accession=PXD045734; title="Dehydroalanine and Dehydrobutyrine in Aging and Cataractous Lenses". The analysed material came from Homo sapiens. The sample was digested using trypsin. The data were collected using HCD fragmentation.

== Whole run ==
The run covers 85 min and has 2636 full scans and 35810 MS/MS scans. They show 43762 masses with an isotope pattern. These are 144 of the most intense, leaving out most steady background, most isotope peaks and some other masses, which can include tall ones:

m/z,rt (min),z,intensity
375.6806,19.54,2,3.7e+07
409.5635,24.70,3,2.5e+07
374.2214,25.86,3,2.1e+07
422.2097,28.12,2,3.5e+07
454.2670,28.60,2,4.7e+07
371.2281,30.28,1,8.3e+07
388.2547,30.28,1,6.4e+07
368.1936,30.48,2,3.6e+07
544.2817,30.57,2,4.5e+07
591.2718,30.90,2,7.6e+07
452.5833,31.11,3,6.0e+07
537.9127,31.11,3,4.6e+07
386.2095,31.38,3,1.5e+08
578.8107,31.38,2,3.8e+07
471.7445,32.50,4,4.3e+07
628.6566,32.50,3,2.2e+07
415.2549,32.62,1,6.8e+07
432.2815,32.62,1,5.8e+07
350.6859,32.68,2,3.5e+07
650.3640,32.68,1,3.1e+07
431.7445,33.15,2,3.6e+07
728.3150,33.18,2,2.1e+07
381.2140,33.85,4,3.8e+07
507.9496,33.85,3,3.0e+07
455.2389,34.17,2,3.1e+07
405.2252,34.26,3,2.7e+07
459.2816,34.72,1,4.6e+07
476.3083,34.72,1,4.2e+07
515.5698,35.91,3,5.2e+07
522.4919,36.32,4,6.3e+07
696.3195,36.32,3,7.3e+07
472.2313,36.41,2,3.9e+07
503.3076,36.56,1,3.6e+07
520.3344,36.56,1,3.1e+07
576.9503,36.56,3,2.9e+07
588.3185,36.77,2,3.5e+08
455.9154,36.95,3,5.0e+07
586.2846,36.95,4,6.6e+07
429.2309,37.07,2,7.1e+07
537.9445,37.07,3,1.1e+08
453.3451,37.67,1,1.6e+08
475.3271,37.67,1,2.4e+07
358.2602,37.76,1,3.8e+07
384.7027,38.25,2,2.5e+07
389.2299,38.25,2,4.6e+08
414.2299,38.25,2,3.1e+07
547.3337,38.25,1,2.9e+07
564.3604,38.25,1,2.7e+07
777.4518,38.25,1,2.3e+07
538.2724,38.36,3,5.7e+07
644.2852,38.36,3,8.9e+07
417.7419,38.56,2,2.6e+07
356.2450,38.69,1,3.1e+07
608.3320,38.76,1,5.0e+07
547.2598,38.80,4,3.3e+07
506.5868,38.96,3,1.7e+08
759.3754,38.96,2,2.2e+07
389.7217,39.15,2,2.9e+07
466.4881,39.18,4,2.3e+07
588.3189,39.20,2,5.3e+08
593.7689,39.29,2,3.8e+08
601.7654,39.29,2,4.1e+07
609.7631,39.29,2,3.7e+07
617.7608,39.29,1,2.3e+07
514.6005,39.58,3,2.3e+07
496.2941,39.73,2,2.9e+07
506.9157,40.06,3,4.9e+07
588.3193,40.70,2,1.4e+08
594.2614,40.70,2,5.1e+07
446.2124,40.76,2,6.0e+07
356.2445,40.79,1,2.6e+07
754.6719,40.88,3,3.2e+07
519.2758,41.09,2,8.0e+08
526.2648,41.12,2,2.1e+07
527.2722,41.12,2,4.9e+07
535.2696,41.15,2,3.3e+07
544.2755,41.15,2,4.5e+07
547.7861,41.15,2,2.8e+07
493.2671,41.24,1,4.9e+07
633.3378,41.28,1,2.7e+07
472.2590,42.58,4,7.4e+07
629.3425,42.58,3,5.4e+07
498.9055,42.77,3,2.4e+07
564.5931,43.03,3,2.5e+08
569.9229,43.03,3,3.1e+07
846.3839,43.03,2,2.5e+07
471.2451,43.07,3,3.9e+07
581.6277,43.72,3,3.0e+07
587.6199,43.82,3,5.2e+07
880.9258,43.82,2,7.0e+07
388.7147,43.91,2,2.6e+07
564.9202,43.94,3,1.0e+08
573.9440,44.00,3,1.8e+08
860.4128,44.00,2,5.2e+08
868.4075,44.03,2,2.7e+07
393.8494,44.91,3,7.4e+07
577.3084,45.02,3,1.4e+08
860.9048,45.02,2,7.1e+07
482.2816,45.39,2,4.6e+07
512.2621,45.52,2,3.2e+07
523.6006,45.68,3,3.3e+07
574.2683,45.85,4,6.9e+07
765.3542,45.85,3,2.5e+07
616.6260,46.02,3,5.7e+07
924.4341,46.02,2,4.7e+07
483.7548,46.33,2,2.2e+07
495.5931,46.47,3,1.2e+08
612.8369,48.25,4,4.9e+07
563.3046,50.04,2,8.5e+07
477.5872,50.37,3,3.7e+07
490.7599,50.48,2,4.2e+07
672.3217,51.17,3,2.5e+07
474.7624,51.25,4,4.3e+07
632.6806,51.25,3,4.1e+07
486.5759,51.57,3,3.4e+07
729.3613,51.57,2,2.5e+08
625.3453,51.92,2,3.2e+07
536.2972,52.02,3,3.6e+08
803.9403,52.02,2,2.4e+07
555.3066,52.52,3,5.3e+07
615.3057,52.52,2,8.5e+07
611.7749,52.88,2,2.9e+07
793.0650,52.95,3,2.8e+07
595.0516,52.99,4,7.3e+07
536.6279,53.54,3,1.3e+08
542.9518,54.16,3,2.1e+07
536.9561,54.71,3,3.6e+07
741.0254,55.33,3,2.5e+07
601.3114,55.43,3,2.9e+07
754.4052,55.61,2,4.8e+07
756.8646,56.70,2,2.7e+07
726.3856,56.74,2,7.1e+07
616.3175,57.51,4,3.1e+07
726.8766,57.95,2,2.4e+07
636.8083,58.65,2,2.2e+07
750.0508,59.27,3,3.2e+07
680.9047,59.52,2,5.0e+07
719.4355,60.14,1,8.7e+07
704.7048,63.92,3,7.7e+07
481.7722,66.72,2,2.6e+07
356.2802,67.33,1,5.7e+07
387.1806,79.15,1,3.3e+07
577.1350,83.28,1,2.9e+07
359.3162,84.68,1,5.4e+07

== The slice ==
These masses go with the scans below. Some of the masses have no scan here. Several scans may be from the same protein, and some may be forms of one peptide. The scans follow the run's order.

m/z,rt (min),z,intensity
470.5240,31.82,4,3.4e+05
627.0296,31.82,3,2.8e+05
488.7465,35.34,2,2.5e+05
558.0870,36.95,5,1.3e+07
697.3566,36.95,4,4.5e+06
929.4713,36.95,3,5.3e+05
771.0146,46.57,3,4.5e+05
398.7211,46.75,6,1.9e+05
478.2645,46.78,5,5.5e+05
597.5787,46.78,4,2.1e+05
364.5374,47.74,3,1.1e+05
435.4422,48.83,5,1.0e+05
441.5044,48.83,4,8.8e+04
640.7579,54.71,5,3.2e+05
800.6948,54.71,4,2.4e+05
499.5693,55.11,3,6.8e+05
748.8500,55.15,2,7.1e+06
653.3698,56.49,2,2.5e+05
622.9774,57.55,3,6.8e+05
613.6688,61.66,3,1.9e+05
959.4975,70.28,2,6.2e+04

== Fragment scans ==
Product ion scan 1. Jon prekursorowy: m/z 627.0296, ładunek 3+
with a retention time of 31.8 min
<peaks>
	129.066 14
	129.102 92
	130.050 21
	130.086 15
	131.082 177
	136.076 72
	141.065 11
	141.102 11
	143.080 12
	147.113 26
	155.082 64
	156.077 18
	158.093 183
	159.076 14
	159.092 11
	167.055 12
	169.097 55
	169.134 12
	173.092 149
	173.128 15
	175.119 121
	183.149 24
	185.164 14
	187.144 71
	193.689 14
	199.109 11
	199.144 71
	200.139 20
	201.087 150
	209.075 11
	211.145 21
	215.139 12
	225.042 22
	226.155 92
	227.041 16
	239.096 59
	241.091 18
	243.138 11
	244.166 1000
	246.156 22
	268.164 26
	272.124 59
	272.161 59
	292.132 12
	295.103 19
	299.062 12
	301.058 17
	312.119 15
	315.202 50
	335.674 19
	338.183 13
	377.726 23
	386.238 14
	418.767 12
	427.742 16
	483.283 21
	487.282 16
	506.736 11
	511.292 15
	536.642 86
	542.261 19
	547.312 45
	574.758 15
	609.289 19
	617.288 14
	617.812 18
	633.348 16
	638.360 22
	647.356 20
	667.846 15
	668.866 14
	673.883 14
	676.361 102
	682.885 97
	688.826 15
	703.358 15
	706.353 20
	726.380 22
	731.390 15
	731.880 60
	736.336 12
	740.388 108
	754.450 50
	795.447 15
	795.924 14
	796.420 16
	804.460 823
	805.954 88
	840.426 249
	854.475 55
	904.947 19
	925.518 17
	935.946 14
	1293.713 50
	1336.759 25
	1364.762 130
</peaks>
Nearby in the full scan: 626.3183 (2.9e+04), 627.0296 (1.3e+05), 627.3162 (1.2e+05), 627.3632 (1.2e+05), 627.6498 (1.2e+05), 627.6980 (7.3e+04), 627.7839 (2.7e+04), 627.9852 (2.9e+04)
Call: [+57.0215]-TIPITREEKPAVTAAPK (0.85)
Source protein: Alpha-crystallin B chain (CRYAB, P02511)
Ion assignments: 129.102 -> y1-H2O, 130.086 -> y1-NH3, 131.082 -> a1, 141.102 -> internal PA-CO, 143.080 -> internal AA, 147.113 -> y1, 155.082 -> internal TA-H2O, 159.076 -> b1, 169.097 -> internal PA, 173.092 -> internal TA, 183.149 -> internal IP-CO, 187.144 -> internal IT-CO, 211.145 -> internal IP, 215.139 -> internal IT, 226.155 -> y2-H2O, 244.166 -> y2, 268.164 -> internal PAV, 272.161 -> b2, 315.202 -> y3, 377.726 -> y8^2, 386.238 -> y4, 487.282 -> y5, 536.642 -> y15^3, 638.360 -> b11-H2O^2, 647.356 -> b11^2, 726.380 -> internal PITREE, 754.450 -> y8, 795.447 -> y15-H2O^2, 804.460 -> y15^2, 1293.713 -> b11

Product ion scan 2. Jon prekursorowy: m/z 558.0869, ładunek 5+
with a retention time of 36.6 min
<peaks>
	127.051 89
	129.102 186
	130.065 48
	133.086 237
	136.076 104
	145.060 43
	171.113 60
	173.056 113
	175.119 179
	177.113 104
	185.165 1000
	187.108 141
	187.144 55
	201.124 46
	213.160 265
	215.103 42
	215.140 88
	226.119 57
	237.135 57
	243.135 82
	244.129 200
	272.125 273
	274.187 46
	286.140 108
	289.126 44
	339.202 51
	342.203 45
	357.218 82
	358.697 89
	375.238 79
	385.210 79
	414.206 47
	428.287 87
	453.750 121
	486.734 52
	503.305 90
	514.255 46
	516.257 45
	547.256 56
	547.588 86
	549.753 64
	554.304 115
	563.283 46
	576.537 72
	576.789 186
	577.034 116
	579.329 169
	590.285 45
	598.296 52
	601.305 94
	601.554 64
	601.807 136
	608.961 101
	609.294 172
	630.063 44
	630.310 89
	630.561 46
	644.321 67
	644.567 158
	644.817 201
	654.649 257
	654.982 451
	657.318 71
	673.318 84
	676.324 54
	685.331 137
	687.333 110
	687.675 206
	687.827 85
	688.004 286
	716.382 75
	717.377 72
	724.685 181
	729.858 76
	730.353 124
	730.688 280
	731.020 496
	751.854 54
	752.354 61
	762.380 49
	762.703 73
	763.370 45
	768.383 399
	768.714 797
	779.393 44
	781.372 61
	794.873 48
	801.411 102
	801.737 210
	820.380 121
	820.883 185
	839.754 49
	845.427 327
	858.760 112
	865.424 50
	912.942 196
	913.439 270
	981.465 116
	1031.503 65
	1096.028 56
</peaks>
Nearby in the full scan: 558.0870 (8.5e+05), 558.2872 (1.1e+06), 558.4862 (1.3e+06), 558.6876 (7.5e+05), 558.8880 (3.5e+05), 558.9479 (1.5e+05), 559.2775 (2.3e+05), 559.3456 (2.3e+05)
Call: VLGDVIEVHGKHEERQDEHGFISR (0.99)
Source protein: Alpha-crystallin B chain (CRYAB, P02511)
Ion assignments: 175.119 -> y1, 185.165 -> a2, 213.160 -> b2, 272.125 -> internal GDV, 286.140 -> internal LGD, 342.203 -> internal VIE, 358.697 -> y6^2, 375.238 -> y3, 385.210 -> b4, 414.206 -> y7-H2O^2, 547.256 -> y13^3, 547.588 -> y13^3+i, 579.329 -> y5, 608.961 -> y15^3, 609.294 -> y15^3+i, 654.649 -> y16^3, 654.982 -> y16^3+i, 687.333 -> y11^2, 687.675 -> y17^3, 688.004 -> y17^3+i, 716.382 -> y6, 730.688 -> y18^3, 731.020 -> y18^3+i, 751.854 -> y12^2, 752.354 -> y12^2+i, 768.383 -> y19^3, 768.714 -> y19^3+i, 801.411 -> y20^3, 820.380 -> y13^2, 820.883 -> y13^2+i, 839.754 -> y21^3, 845.427 -> y7, 858.760 -> y22^3, 912.942 -> y15^2, 913.439 -> y15^2+i, 981.465 -> y16^2, 1096.028 -> b19-NH3^2

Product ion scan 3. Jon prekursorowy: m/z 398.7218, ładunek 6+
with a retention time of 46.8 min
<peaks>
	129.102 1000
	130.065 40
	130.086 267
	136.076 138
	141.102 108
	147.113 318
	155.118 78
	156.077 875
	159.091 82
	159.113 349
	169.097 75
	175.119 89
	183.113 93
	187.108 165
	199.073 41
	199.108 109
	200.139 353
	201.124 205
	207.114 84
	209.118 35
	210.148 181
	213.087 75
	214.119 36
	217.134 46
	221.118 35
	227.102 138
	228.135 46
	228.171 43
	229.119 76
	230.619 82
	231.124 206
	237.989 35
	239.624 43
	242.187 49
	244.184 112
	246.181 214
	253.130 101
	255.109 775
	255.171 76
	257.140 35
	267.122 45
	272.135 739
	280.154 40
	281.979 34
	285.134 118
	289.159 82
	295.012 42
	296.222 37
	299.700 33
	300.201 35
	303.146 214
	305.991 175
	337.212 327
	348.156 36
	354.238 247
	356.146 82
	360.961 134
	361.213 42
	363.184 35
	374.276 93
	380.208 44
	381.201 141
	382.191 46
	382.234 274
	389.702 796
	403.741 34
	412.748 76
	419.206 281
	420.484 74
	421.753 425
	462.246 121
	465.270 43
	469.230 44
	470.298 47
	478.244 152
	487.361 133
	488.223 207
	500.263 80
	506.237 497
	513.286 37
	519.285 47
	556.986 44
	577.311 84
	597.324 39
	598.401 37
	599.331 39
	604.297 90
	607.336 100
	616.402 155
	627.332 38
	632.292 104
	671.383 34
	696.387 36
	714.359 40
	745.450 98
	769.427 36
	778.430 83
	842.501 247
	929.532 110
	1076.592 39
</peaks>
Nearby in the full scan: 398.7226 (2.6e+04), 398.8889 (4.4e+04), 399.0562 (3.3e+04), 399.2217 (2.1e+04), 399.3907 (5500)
Call: DRFSVNLDVKHFSPEELKVK (0.99)
Source protein: Alpha-crystallin B chain (CRYAB, P02511)
Ion assignments: 129.102 -> y1-H2O, 130.086 -> y1-NH3, 147.113 -> y1, 228.171 -> y2-H2O, 244.184 -> y4^2, 246.181 -> y2, 255.109 -> b2-NH3, 272.135 -> b2, 299.700 -> y5-H2O^2, 356.146 -> internal PEE, 374.276 -> y3, 412.748 -> y7-H2O^2, 419.206 -> b3, 421.753 -> y7^2, 465.270 -> y8^2, 469.230 -> internal PEEL, 470.298 -> internal ELKV, 478.244 -> a4, 487.361 -> y4, 488.223 -> b4-H2O, 500.263 -> internal KHFS, 506.237 -> b4, 519.285 -> y13^3, 556.986 -> y14^3, 597.324 -> internal PEELK, 598.401 -> y5-H2O, 607.336 -> y10^2, 616.402 -> y5, 671.383 -> y11^2, 745.450 -> y6, 769.427 -> y13-H2O^2, 778.430 -> y13^2, 842.501 -> y7, 929.532 -> y8, 1076.592 -> y9

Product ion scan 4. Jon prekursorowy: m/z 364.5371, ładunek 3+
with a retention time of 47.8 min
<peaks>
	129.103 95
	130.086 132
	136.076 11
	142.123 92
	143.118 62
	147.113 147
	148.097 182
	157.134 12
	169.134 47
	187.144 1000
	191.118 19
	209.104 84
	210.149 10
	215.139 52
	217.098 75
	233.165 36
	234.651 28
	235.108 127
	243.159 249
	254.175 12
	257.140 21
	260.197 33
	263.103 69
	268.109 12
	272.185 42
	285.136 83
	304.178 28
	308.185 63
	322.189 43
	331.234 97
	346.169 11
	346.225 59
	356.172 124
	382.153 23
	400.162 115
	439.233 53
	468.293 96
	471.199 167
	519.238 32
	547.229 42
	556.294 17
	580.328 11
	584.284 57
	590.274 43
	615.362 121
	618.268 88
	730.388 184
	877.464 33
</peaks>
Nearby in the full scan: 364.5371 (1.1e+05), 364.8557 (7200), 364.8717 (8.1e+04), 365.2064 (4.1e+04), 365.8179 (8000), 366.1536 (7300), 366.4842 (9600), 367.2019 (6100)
Call: TIFDFHAIK (0.99)
Source protein: Phosphoglucomutase-like protein 5 (PGM5, Q15124)
Ion assignments: 129.103 -> y1-H2O, 130.086 -> y1-NH3, 147.113 -> y1, 187.144 -> a2, 209.104 -> internal HA, 215.139 -> b2, 234.651 -> y4^2, 235.108 -> internal FD-CO, 257.140 -> internal FH-CO, 260.197 -> y2, 263.103 -> internal FD, 285.136 -> internal FH, 308.185 -> y5^2, 322.189 -> internal HAI, 331.234 -> y3, 356.172 -> internal FHA, 400.162 -> internal DFH, 439.233 -> y7^2, 468.293 -> y4, 471.199 -> internal DFHA, 547.229 -> internal FDFH, 615.362 -> y5, 730.388 -> y6, 877.464 -> y7

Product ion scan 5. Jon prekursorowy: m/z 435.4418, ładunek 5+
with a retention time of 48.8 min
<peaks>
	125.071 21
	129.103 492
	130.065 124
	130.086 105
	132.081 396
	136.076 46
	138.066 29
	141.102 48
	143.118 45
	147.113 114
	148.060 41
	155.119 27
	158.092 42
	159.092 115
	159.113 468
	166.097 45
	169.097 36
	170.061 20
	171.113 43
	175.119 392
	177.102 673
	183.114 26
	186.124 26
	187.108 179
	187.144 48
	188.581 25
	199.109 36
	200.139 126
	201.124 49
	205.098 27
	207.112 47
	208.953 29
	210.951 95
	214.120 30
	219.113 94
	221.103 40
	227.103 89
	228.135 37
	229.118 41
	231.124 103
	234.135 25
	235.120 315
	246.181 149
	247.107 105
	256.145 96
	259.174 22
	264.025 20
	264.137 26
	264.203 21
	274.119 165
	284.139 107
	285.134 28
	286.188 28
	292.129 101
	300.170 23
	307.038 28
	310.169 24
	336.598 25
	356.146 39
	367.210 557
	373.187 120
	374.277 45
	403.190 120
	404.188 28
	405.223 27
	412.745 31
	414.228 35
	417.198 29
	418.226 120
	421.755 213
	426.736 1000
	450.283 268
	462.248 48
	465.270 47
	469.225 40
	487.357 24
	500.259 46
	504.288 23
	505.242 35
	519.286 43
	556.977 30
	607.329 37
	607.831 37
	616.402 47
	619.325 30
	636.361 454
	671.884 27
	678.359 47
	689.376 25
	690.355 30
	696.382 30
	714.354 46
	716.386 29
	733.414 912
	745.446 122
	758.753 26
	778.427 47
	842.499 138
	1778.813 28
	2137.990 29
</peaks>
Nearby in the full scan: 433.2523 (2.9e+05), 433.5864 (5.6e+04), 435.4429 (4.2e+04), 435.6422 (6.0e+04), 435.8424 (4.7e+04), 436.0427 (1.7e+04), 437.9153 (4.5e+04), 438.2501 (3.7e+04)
Against scan 3, the neutral mass is about 214.11 Da lighter. Shared peaks include scan 3's y6, y7, y7^2, y8^2, y10^2, y13^2, y13^3 and y14^3. Shifted by that mass: scan 3's b4 to 292.129 (b2 here).
Call: [+57.0215]-FSVNLDVKHFSPEELKVK (0.90)
Source protein: Alpha-crystallin B chain (CRYAB, P02511)
Ion assignments: 129.103 -> y1-H2O, 130.086 -> y1-NH3, 147.113 -> y1, 177.102 -> a1, 205.098 -> b1, 246.181 -> y2, 264.137 -> a2, 274.119 -> b2-H2O, 292.129 -> b2, 356.146 -> internal PEE, 373.187 -> b3-H2O, 374.277 -> y3, 405.223 -> y10^3, 412.745 -> y7-H2O^2, 421.755 -> y7^2, 465.270 -> y8^2, 487.357 -> y4, 500.259 -> internal KHFS, 505.242 -> b4, 519.286 -> y13^3, 556.977 -> y14^3, 607.329 -> y10^2, 607.831 -> y10^2+i, 616.402 -> y5, 745.446 -> y6, 778.427 -> y13^2, 842.499 -> y7

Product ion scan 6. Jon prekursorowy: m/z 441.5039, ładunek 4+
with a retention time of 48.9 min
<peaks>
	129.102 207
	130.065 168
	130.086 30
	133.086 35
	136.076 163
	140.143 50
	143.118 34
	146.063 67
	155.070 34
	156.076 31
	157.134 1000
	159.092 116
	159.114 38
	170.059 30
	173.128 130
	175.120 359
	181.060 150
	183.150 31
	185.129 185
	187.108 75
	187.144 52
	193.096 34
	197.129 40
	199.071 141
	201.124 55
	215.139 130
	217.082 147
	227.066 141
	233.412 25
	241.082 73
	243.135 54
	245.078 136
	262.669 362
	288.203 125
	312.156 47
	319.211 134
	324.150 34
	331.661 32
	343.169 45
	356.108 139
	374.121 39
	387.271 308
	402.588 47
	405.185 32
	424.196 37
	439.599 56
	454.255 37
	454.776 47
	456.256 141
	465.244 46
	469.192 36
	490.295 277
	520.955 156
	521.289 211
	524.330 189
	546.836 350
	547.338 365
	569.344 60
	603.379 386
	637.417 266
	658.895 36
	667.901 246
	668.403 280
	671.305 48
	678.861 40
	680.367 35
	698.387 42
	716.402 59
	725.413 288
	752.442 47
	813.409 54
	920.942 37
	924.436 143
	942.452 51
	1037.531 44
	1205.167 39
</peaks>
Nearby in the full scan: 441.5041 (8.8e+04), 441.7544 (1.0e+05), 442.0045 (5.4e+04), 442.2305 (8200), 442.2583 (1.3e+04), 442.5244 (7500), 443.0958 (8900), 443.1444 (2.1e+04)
Call: AIEN[+0.9840]ELLARN[+0.9840]IHVIR (0.95)
Source protein: Glutathione synthetase (GSS, P48637)
Ion assignments: 157.134 -> a2, 175.120 -> y1, 185.129 -> b2, 215.139 -> internal IE-CO, 217.082 -> internal EN[+0.9840]-CO, 227.066 -> internal EN[+0.9840]-H2O, 243.135 -> internal IE, 245.078 -> internal EN[+0.9840], 262.669 -> y4^2, 288.203 -> y2, 319.211 -> y5^2, 356.108 -> internal EN[+0.9840]E-H2O, 374.121 -> internal EN[+0.9840]E, 387.271 -> y3, 402.588 -> y10^3, 454.776 -> y7^2, 456.256 -> internal LARN[+0.9840], 465.244 -> internal N[+0.9840]IHV, 490.295 -> y8^2, 524.330 -> y4, 546.836 -> y9^2, 547.338 -> y9^2+i, 603.379 -> y10^2, 637.417 -> y5, 658.895 -> y11-H2O^2, 667.901 -> y11^2, 668.403 -> y11^2+i, 716.402 -> y12-H2O^2, 725.413 -> y12^2, 752.442 -> y6

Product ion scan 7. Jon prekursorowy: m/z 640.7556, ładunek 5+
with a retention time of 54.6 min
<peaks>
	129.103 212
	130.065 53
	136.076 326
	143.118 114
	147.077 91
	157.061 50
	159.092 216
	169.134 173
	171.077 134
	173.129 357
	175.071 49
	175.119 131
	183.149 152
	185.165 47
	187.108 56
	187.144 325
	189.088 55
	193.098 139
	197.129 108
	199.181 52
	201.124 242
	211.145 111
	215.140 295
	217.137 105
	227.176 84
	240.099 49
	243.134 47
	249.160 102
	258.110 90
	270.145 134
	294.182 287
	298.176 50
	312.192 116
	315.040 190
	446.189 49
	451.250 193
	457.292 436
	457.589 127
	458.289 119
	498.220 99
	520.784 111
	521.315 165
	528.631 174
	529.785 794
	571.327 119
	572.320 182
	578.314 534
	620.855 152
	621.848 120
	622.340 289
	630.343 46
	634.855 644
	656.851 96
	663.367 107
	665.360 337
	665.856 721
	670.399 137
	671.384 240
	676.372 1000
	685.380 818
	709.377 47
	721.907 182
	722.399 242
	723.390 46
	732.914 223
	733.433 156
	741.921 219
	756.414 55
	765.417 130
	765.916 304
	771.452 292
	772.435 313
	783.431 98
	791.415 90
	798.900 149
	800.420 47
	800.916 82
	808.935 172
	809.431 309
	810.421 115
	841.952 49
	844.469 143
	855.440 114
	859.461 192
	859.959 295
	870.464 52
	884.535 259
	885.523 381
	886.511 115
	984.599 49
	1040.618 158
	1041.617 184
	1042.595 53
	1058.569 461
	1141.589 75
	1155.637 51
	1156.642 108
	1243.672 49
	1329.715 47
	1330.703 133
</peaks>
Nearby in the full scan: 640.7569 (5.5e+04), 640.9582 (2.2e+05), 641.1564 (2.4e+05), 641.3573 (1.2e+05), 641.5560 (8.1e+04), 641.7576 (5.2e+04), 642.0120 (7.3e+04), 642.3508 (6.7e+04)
Call: KYRIPADVDPLTITSSLSSDGVLTVNGPRK (0.99)
Source protein: Alpha-crystallin B chain (CRYAB, P02511)
Ion assignments: 129.103 -> y1-H2O, 136.076 -> immonium Y, 147.077 -> internal SS-CO, 157.061 -> internal SS-H2O, 171.077 -> internal TS-H2O, 173.129 -> internal SL-CO, 175.071 -> internal SS, 183.149 -> internal IP-CO, 187.144 -> internal LT-CO, 189.088 -> internal TS, 197.129 -> internal LT-H2O, 201.124 -> internal SL, 211.145 -> internal IP, 215.140 -> internal LT, 294.182 -> internal PLT-H2O, 312.192 -> internal PLT, 457.292 -> y4, 498.220 -> internal PADVD, 520.784 -> b9-H2O^2, 528.631 -> b14^3, 529.785 -> b9^2, 571.327 -> y5, 578.314 -> b10^2, 621.848 -> y12^2, 634.855 -> b11^2, 656.851 -> y13-NH3^2, 665.360 -> y13^2, 670.399 -> y6, 676.372 -> b12-H2O^2, 685.380 -> b12^2, 721.907 -> y14^2, 732.914 -> b13-H2O^2, 741.921 -> b13^2, 756.414 -> y15-H2O^2, 765.417 -> y15^2, 771.452 -> y7, 783.431 -> b14-H2O^2, 800.420 -> y16-NH3^2, 800.916 -> y16-NH3^2+i, 808.935 -> y16^2, 809.431 -> y16^2+i, 844.469 -> b7, 859.461 -> y17^2, 859.959 -> y17^2+i, 870.464 -> b16-H2O^2, 884.535 -> y8, 1040.618 -> y10, 1041.617 -> y10+i, 1058.569 -> b9, 1329.715 -> y13

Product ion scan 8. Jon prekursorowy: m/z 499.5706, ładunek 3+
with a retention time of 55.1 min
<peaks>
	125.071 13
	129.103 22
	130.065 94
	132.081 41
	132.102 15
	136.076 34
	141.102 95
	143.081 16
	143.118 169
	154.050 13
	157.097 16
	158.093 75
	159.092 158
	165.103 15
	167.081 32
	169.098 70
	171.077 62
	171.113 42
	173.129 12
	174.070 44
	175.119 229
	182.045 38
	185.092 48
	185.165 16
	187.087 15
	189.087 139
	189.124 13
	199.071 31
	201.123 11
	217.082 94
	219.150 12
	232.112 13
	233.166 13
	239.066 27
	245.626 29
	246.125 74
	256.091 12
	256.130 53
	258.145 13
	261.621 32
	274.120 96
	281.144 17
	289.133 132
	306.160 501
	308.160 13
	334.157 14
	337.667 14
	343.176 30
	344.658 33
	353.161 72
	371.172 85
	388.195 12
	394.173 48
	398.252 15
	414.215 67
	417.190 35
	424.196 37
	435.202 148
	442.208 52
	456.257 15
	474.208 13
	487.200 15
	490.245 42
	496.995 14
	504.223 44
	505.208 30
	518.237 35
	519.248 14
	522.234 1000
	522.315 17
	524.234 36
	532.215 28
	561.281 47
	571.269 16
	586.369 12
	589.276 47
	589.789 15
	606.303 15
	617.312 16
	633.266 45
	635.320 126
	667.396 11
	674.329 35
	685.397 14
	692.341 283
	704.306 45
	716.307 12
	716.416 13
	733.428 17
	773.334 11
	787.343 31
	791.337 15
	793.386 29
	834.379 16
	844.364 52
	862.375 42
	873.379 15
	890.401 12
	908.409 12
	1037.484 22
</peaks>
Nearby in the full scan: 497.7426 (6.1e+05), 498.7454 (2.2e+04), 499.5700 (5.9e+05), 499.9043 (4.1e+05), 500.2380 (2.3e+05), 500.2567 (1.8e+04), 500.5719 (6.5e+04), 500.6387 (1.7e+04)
Call: APSWFDTGLSEMR (0.99)
Source protein: Alpha-crystallin B chain (CRYAB, P02511)
Ion assignments: 141.102 -> a2, 143.118 -> internal GL-CO, 157.097 -> internal PS-CO, 158.093 -> y1-NH3, 159.092 -> immonium W, 167.081 -> internal PS-H2O, 169.098 -> b2, 171.113 -> internal GL, 173.129 -> internal LS-CO, 175.119 -> y1, 185.092 -> internal PS, 189.087 -> internal DT-CO, 199.071 -> internal DT-H2O, 201.123 -> internal LS, 217.082 -> internal DT, 246.125 -> internal SW-CO, 256.130 -> b3, 258.145 -> internal GLS, 261.621 -> y4^2, 274.120 -> internal SW, 289.133 -> y2-NH3, 306.160 -> y2, 334.157 -> internal WF, 337.667 -> y6-H2O^2, 353.161 -> internal PSW-H2O, 371.172 -> internal PSW, 388.195 -> y7-H2O^2, 414.215 -> a4, 417.190 -> y3-H2O, 424.196 -> b4-H2O, 435.202 -> y3, 442.208 -> b4, 504.223 -> y4-H2O, 505.208 -> y4-NH3, 518.237 -> internal PSWF, 522.234 -> y4, 561.281 -> a5, 571.269 -> b5-H2O, 589.276 -> b5, 617.312 -> y5-H2O, 633.266 -> internal PSWFD, 635.320 -> y5, 674.329 -> y6-H2O, 692.341 -> y6, 704.306 -> b6, 787.343 -> b7-H2O, 793.386 -> y7, 834.379 -> a8, 844.364 -> b8-H2O, 862.375 -> b8, 890.401 -> y8-H2O, 908.409 -> y8, 1037.484 -> y9-H2O

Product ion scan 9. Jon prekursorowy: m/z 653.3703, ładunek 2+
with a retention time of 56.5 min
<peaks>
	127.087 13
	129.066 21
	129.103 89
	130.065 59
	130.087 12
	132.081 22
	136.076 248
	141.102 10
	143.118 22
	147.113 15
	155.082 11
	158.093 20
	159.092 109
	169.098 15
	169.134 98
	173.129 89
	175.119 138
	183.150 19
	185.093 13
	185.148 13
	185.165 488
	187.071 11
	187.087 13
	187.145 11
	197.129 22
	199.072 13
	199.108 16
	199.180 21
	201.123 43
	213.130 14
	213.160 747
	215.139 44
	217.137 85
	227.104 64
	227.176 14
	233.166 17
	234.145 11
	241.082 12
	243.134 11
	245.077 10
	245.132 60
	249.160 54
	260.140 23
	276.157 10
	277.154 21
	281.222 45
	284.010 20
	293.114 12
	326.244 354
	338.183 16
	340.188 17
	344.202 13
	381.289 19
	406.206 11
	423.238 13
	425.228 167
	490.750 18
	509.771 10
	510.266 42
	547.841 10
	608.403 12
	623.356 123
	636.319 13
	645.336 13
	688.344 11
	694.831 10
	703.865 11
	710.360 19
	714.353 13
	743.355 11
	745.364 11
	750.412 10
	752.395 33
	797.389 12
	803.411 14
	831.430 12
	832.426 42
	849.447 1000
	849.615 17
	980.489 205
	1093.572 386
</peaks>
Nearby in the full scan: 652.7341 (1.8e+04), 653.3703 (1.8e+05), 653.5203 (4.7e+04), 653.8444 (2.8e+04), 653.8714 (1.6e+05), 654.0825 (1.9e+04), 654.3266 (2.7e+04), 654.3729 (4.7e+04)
Call: IVLMPELSTFR (0.99)
Source protein: Lengsin (LGSN, Q5TDP6)
Ion assignments: 158.093 -> y1-NH3, 173.129 -> internal LS-CO, 175.119 -> y1, 185.165 -> a2, 199.108 -> internal PE-CO, 201.123 -> internal LS, 213.160 -> b2, 215.139 -> internal EL-CO, 217.137 -> internal LM-CO, 227.104 -> internal PE, 243.134 -> internal EL, 245.132 -> internal LM, 326.244 -> b3, 340.188 -> internal PEL, 344.202 -> internal VLM, 406.206 -> y3-NH3, 423.238 -> y3, 425.228 -> y7^2, 490.750 -> y8^2, 510.266 -> y4, 623.356 -> y5, 752.395 -> y6, 831.430 -> y7-H2O, 832.426 -> y7-NH3, 849.447 -> y7, 980.489 -> y8, 1093.572 -> y9

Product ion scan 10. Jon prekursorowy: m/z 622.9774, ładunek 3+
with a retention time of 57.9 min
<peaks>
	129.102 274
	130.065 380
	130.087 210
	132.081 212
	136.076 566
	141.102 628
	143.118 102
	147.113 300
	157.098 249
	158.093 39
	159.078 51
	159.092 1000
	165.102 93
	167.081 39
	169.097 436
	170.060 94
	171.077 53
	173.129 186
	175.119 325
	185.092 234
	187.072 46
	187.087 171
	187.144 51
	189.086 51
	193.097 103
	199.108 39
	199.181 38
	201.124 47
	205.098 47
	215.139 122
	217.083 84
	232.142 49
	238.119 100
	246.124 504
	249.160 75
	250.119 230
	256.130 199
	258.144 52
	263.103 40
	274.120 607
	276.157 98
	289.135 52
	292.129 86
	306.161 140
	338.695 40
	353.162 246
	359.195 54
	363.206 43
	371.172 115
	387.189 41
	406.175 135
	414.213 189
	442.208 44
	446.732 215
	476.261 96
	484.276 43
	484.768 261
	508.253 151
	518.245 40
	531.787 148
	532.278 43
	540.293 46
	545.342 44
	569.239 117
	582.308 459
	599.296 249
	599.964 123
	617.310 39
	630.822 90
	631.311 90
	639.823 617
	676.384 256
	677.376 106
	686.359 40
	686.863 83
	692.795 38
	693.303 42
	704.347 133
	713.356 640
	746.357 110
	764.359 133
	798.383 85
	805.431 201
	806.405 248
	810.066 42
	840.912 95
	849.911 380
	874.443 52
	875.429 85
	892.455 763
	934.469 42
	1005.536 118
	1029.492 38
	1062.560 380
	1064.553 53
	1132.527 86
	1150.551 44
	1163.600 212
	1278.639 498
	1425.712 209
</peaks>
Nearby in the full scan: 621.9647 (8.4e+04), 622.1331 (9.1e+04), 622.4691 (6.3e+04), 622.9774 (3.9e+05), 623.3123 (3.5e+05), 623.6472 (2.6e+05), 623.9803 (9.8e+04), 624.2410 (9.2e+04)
Against scan 8, this peptide measures about 370.22 Da heavier. Shared peaks include scan 8's b2, b3 and b4. Shifted by that mass, divided by the ion's charge: that scan's y1 to 545.342 (y4 here), y2 to 676.384 (y5 here), y3 to 805.431 (y6 here), y4 to 892.455 (y7 here), y4^2 to 446.732 (y7^2 here).
Call: APSWFDTGLSEMRLEK (0.99)
Source protein: Alpha-crystallin B chain (CRYAB, P02511)
Ion assignments: 129.102 -> y1-H2O, 130.087 -> y1-NH3, 141.102 -> a2, 147.113 -> y1, 157.098 -> internal PS-CO, 159.078 -> internal TG, 159.092 -> immonium W, 167.081 -> internal PS-H2O, 169.097 -> b2, 173.129 -> internal LS-CO, 185.092 -> internal PS, 189.086 -> internal DT-CO, 201.124 -> internal LS, 217.083 -> internal DT, 238.119 -> b3-H2O, 246.124 -> internal SW-CO, 256.130 -> b3, 258.144 -> y2-H2O, 263.103 -> internal FD, 274.120 -> internal SW, 276.157 -> y2, 338.695 -> y5^2, 353.162 -> internal PSW-H2O, 359.195 -> internal TGLS, 371.172 -> internal PSW, 387.189 -> internal DTGL, 414.213 -> a4, 442.208 -> b4, 446.732 -> y7^2, 531.787 -> y9^2, 545.342 -> y4, 582.308 -> y10^2, 599.296 -> y15^3, 630.822 -> y11-H2O^2, 631.311 -> y11-NH3^2, 639.823 -> y11^2, 676.384 -> y5, 704.347 -> y12-H2O^2, 713.356 -> y12^2, 805.431 -> y6, 806.405 -> y13^2, 840.912 -> y14-H2O^2, 849.911 -> y14^2, 874.443 -> y7-H2O, 875.429 -> y7-NH3, 892.455 -> y7, 1005.536 -> y8, 1062.560 -> y9, 1163.600 -> y10, 1278.639 -> y11, 1425.712 -> y12

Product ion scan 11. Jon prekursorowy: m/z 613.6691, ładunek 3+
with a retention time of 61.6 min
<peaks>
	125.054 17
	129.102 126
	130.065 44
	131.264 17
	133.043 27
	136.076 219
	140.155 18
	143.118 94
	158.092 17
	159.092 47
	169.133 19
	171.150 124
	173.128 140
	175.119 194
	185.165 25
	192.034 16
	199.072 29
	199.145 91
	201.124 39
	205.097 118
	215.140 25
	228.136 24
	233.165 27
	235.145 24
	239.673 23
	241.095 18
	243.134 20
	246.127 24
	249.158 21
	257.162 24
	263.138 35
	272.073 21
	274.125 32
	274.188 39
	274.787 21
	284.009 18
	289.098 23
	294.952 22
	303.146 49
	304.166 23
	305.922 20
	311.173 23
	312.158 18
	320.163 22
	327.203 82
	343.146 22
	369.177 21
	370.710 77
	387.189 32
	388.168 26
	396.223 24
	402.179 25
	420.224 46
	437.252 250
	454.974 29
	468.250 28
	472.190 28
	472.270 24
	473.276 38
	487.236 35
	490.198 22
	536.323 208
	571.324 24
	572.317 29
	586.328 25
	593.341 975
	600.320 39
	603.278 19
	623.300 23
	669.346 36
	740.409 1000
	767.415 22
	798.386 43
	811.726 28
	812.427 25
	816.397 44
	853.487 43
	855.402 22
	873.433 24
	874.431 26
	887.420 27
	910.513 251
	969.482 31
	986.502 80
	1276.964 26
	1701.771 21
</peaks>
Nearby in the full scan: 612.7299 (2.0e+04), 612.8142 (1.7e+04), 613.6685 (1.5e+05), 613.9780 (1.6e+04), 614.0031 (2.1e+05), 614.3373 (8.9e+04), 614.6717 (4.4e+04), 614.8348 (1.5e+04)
Call: VVQC[+57.0215]ISELGIFGVYVR (0.99)
Source protein: Glutathione synthetase (GSS, P48637)
Ion assignments: 133.043 -> immonium C(cam), 136.076 -> immonium Y, 158.092 -> y1-NH3, 171.150 -> a2, 173.128 -> internal IS-CO, 175.119 -> y1, 199.145 -> b2, 201.124 -> internal IS, 205.097 -> internal FG, 215.140 -> internal EL-CO, 228.136 -> internal VQ, 235.145 -> internal VY-CO, 243.134 -> internal EL, 246.127 -> internal C[+57.0215]I-CO, 257.162 -> y2-NH3, 263.138 -> internal VY, 274.125 -> internal C[+57.0215]I, 274.188 -> y2, 289.098 -> internal QC[+57.0215], 304.166 -> internal FGV, 320.163 -> internal GVY, 327.203 -> b3, 370.710 -> y6^2, 387.189 -> internal SELG, 388.168 -> internal VQC[+57.0215], 402.179 -> internal QC[+57.0215]I, 420.224 -> y3-NH3, 437.252 -> y3, 487.236 -> b4, 490.198 -> internal C[+57.0215]ISE, 536.323 -> y4, 593.341 -> y5, 600.320 -> b5, 669.346 -> b6-H2O, 740.409 -> y6, 798.386 -> b7-H2O, 812.427 -> y14-NH3^2, 816.397 -> b7, 853.487 -> y7, 910.513 -> y8, 969.482 -> b9-NH3, 986.502 -> b9

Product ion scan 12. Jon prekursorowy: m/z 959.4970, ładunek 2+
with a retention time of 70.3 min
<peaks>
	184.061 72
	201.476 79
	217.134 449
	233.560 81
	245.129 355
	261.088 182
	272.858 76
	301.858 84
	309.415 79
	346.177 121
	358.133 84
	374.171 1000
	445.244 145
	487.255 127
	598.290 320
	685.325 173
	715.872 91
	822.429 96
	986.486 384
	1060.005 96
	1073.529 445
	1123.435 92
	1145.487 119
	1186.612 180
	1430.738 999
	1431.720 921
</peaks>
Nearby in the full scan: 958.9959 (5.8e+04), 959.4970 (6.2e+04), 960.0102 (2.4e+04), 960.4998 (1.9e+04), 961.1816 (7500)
Call: EMLIAQN[+0.9840]SSLEFKLHR picked at isotope +1 (0.15) / EMLIAQ[+0.9840]NSSLEFKLHR picked at isotope +1 (0.10)
Source protein: E3 ubiquitin-protein transferase RMND5A (RMND5A, Q9H871), if the peptide is right
Ion assignments, taking the likeliest candidate: 261.088 -> b2, 346.177 -> a3, 374.171 -> b3, 487.255 -> b4, 715.872 -> y12^2, 1430.738 -> y12

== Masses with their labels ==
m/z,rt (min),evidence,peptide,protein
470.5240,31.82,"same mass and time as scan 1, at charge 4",[+57.0215]-TIPITREEKPAVTAAPK,CRYAB
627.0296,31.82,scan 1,[+57.0215]-TIPITREEKPAVTAAPK,CRYAB
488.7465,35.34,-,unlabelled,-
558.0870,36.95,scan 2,VLGDVIEVHGKHEERQDEHGFISR,CRYAB
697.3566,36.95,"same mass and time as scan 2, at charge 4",VLGDVIEVHGKHEERQDEHGFISR,CRYAB
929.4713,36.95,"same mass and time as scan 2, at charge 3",VLGDVIEVHGKHEERQDEHGFISR,CRYAB
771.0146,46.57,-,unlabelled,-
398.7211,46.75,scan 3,DRFSVNLDVKHFSPEELKVK,CRYAB
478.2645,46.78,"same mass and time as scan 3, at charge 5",DRFSVNLDVKHFSPEELKVK,CRYAB
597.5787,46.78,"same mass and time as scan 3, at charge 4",DRFSVNLDVKHFSPEELKVK,CRYAB
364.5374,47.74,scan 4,TIFDFHAIK,PGM5
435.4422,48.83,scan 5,[+57.0215]-FSVNLDVKHFSPEELKVK,CRYAB
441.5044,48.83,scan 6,AIEN[+0.9840]ELLARN[+0.9840]IHVIR,GSS
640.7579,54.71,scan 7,KYRIPADVDPLTITSSLSSDGVLTVNGPRK,CRYAB
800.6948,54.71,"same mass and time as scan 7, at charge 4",KYRIPADVDPLTITSSLSSDGVLTVNGPRK,CRYAB
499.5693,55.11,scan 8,APSWFDTGLSEMR,CRYAB
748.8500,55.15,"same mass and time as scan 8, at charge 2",APSWFDTGLSEMR,CRYAB
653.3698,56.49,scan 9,IVLMPELSTFR,LGSN
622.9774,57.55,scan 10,APSWFDTGLSEMRLEK,CRYAB
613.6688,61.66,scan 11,VVQC[+57.0215]ISELGIFGVYVR,GSS
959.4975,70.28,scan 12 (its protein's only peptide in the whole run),EMLIAQN[+0.9840]SSLEFKLHR picked at isotope +1 (only a guess),"RMND5A, if the peptide is right (rests on one peptide)"

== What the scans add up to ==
- Scans 1, 2, 3, 5, 7, 8 and 10: 7 peptides of Alpha-crystallin B chain (CRYAB, P02511). These scans cover residues 57-116, 121-150 and 158-174 of its 175 residues.
- Scans 6 and 11: 2 peptides of Glutathione synthetase (GSS, P48637). These scans cover residues 222-236 and 419-434 of its 474 residues.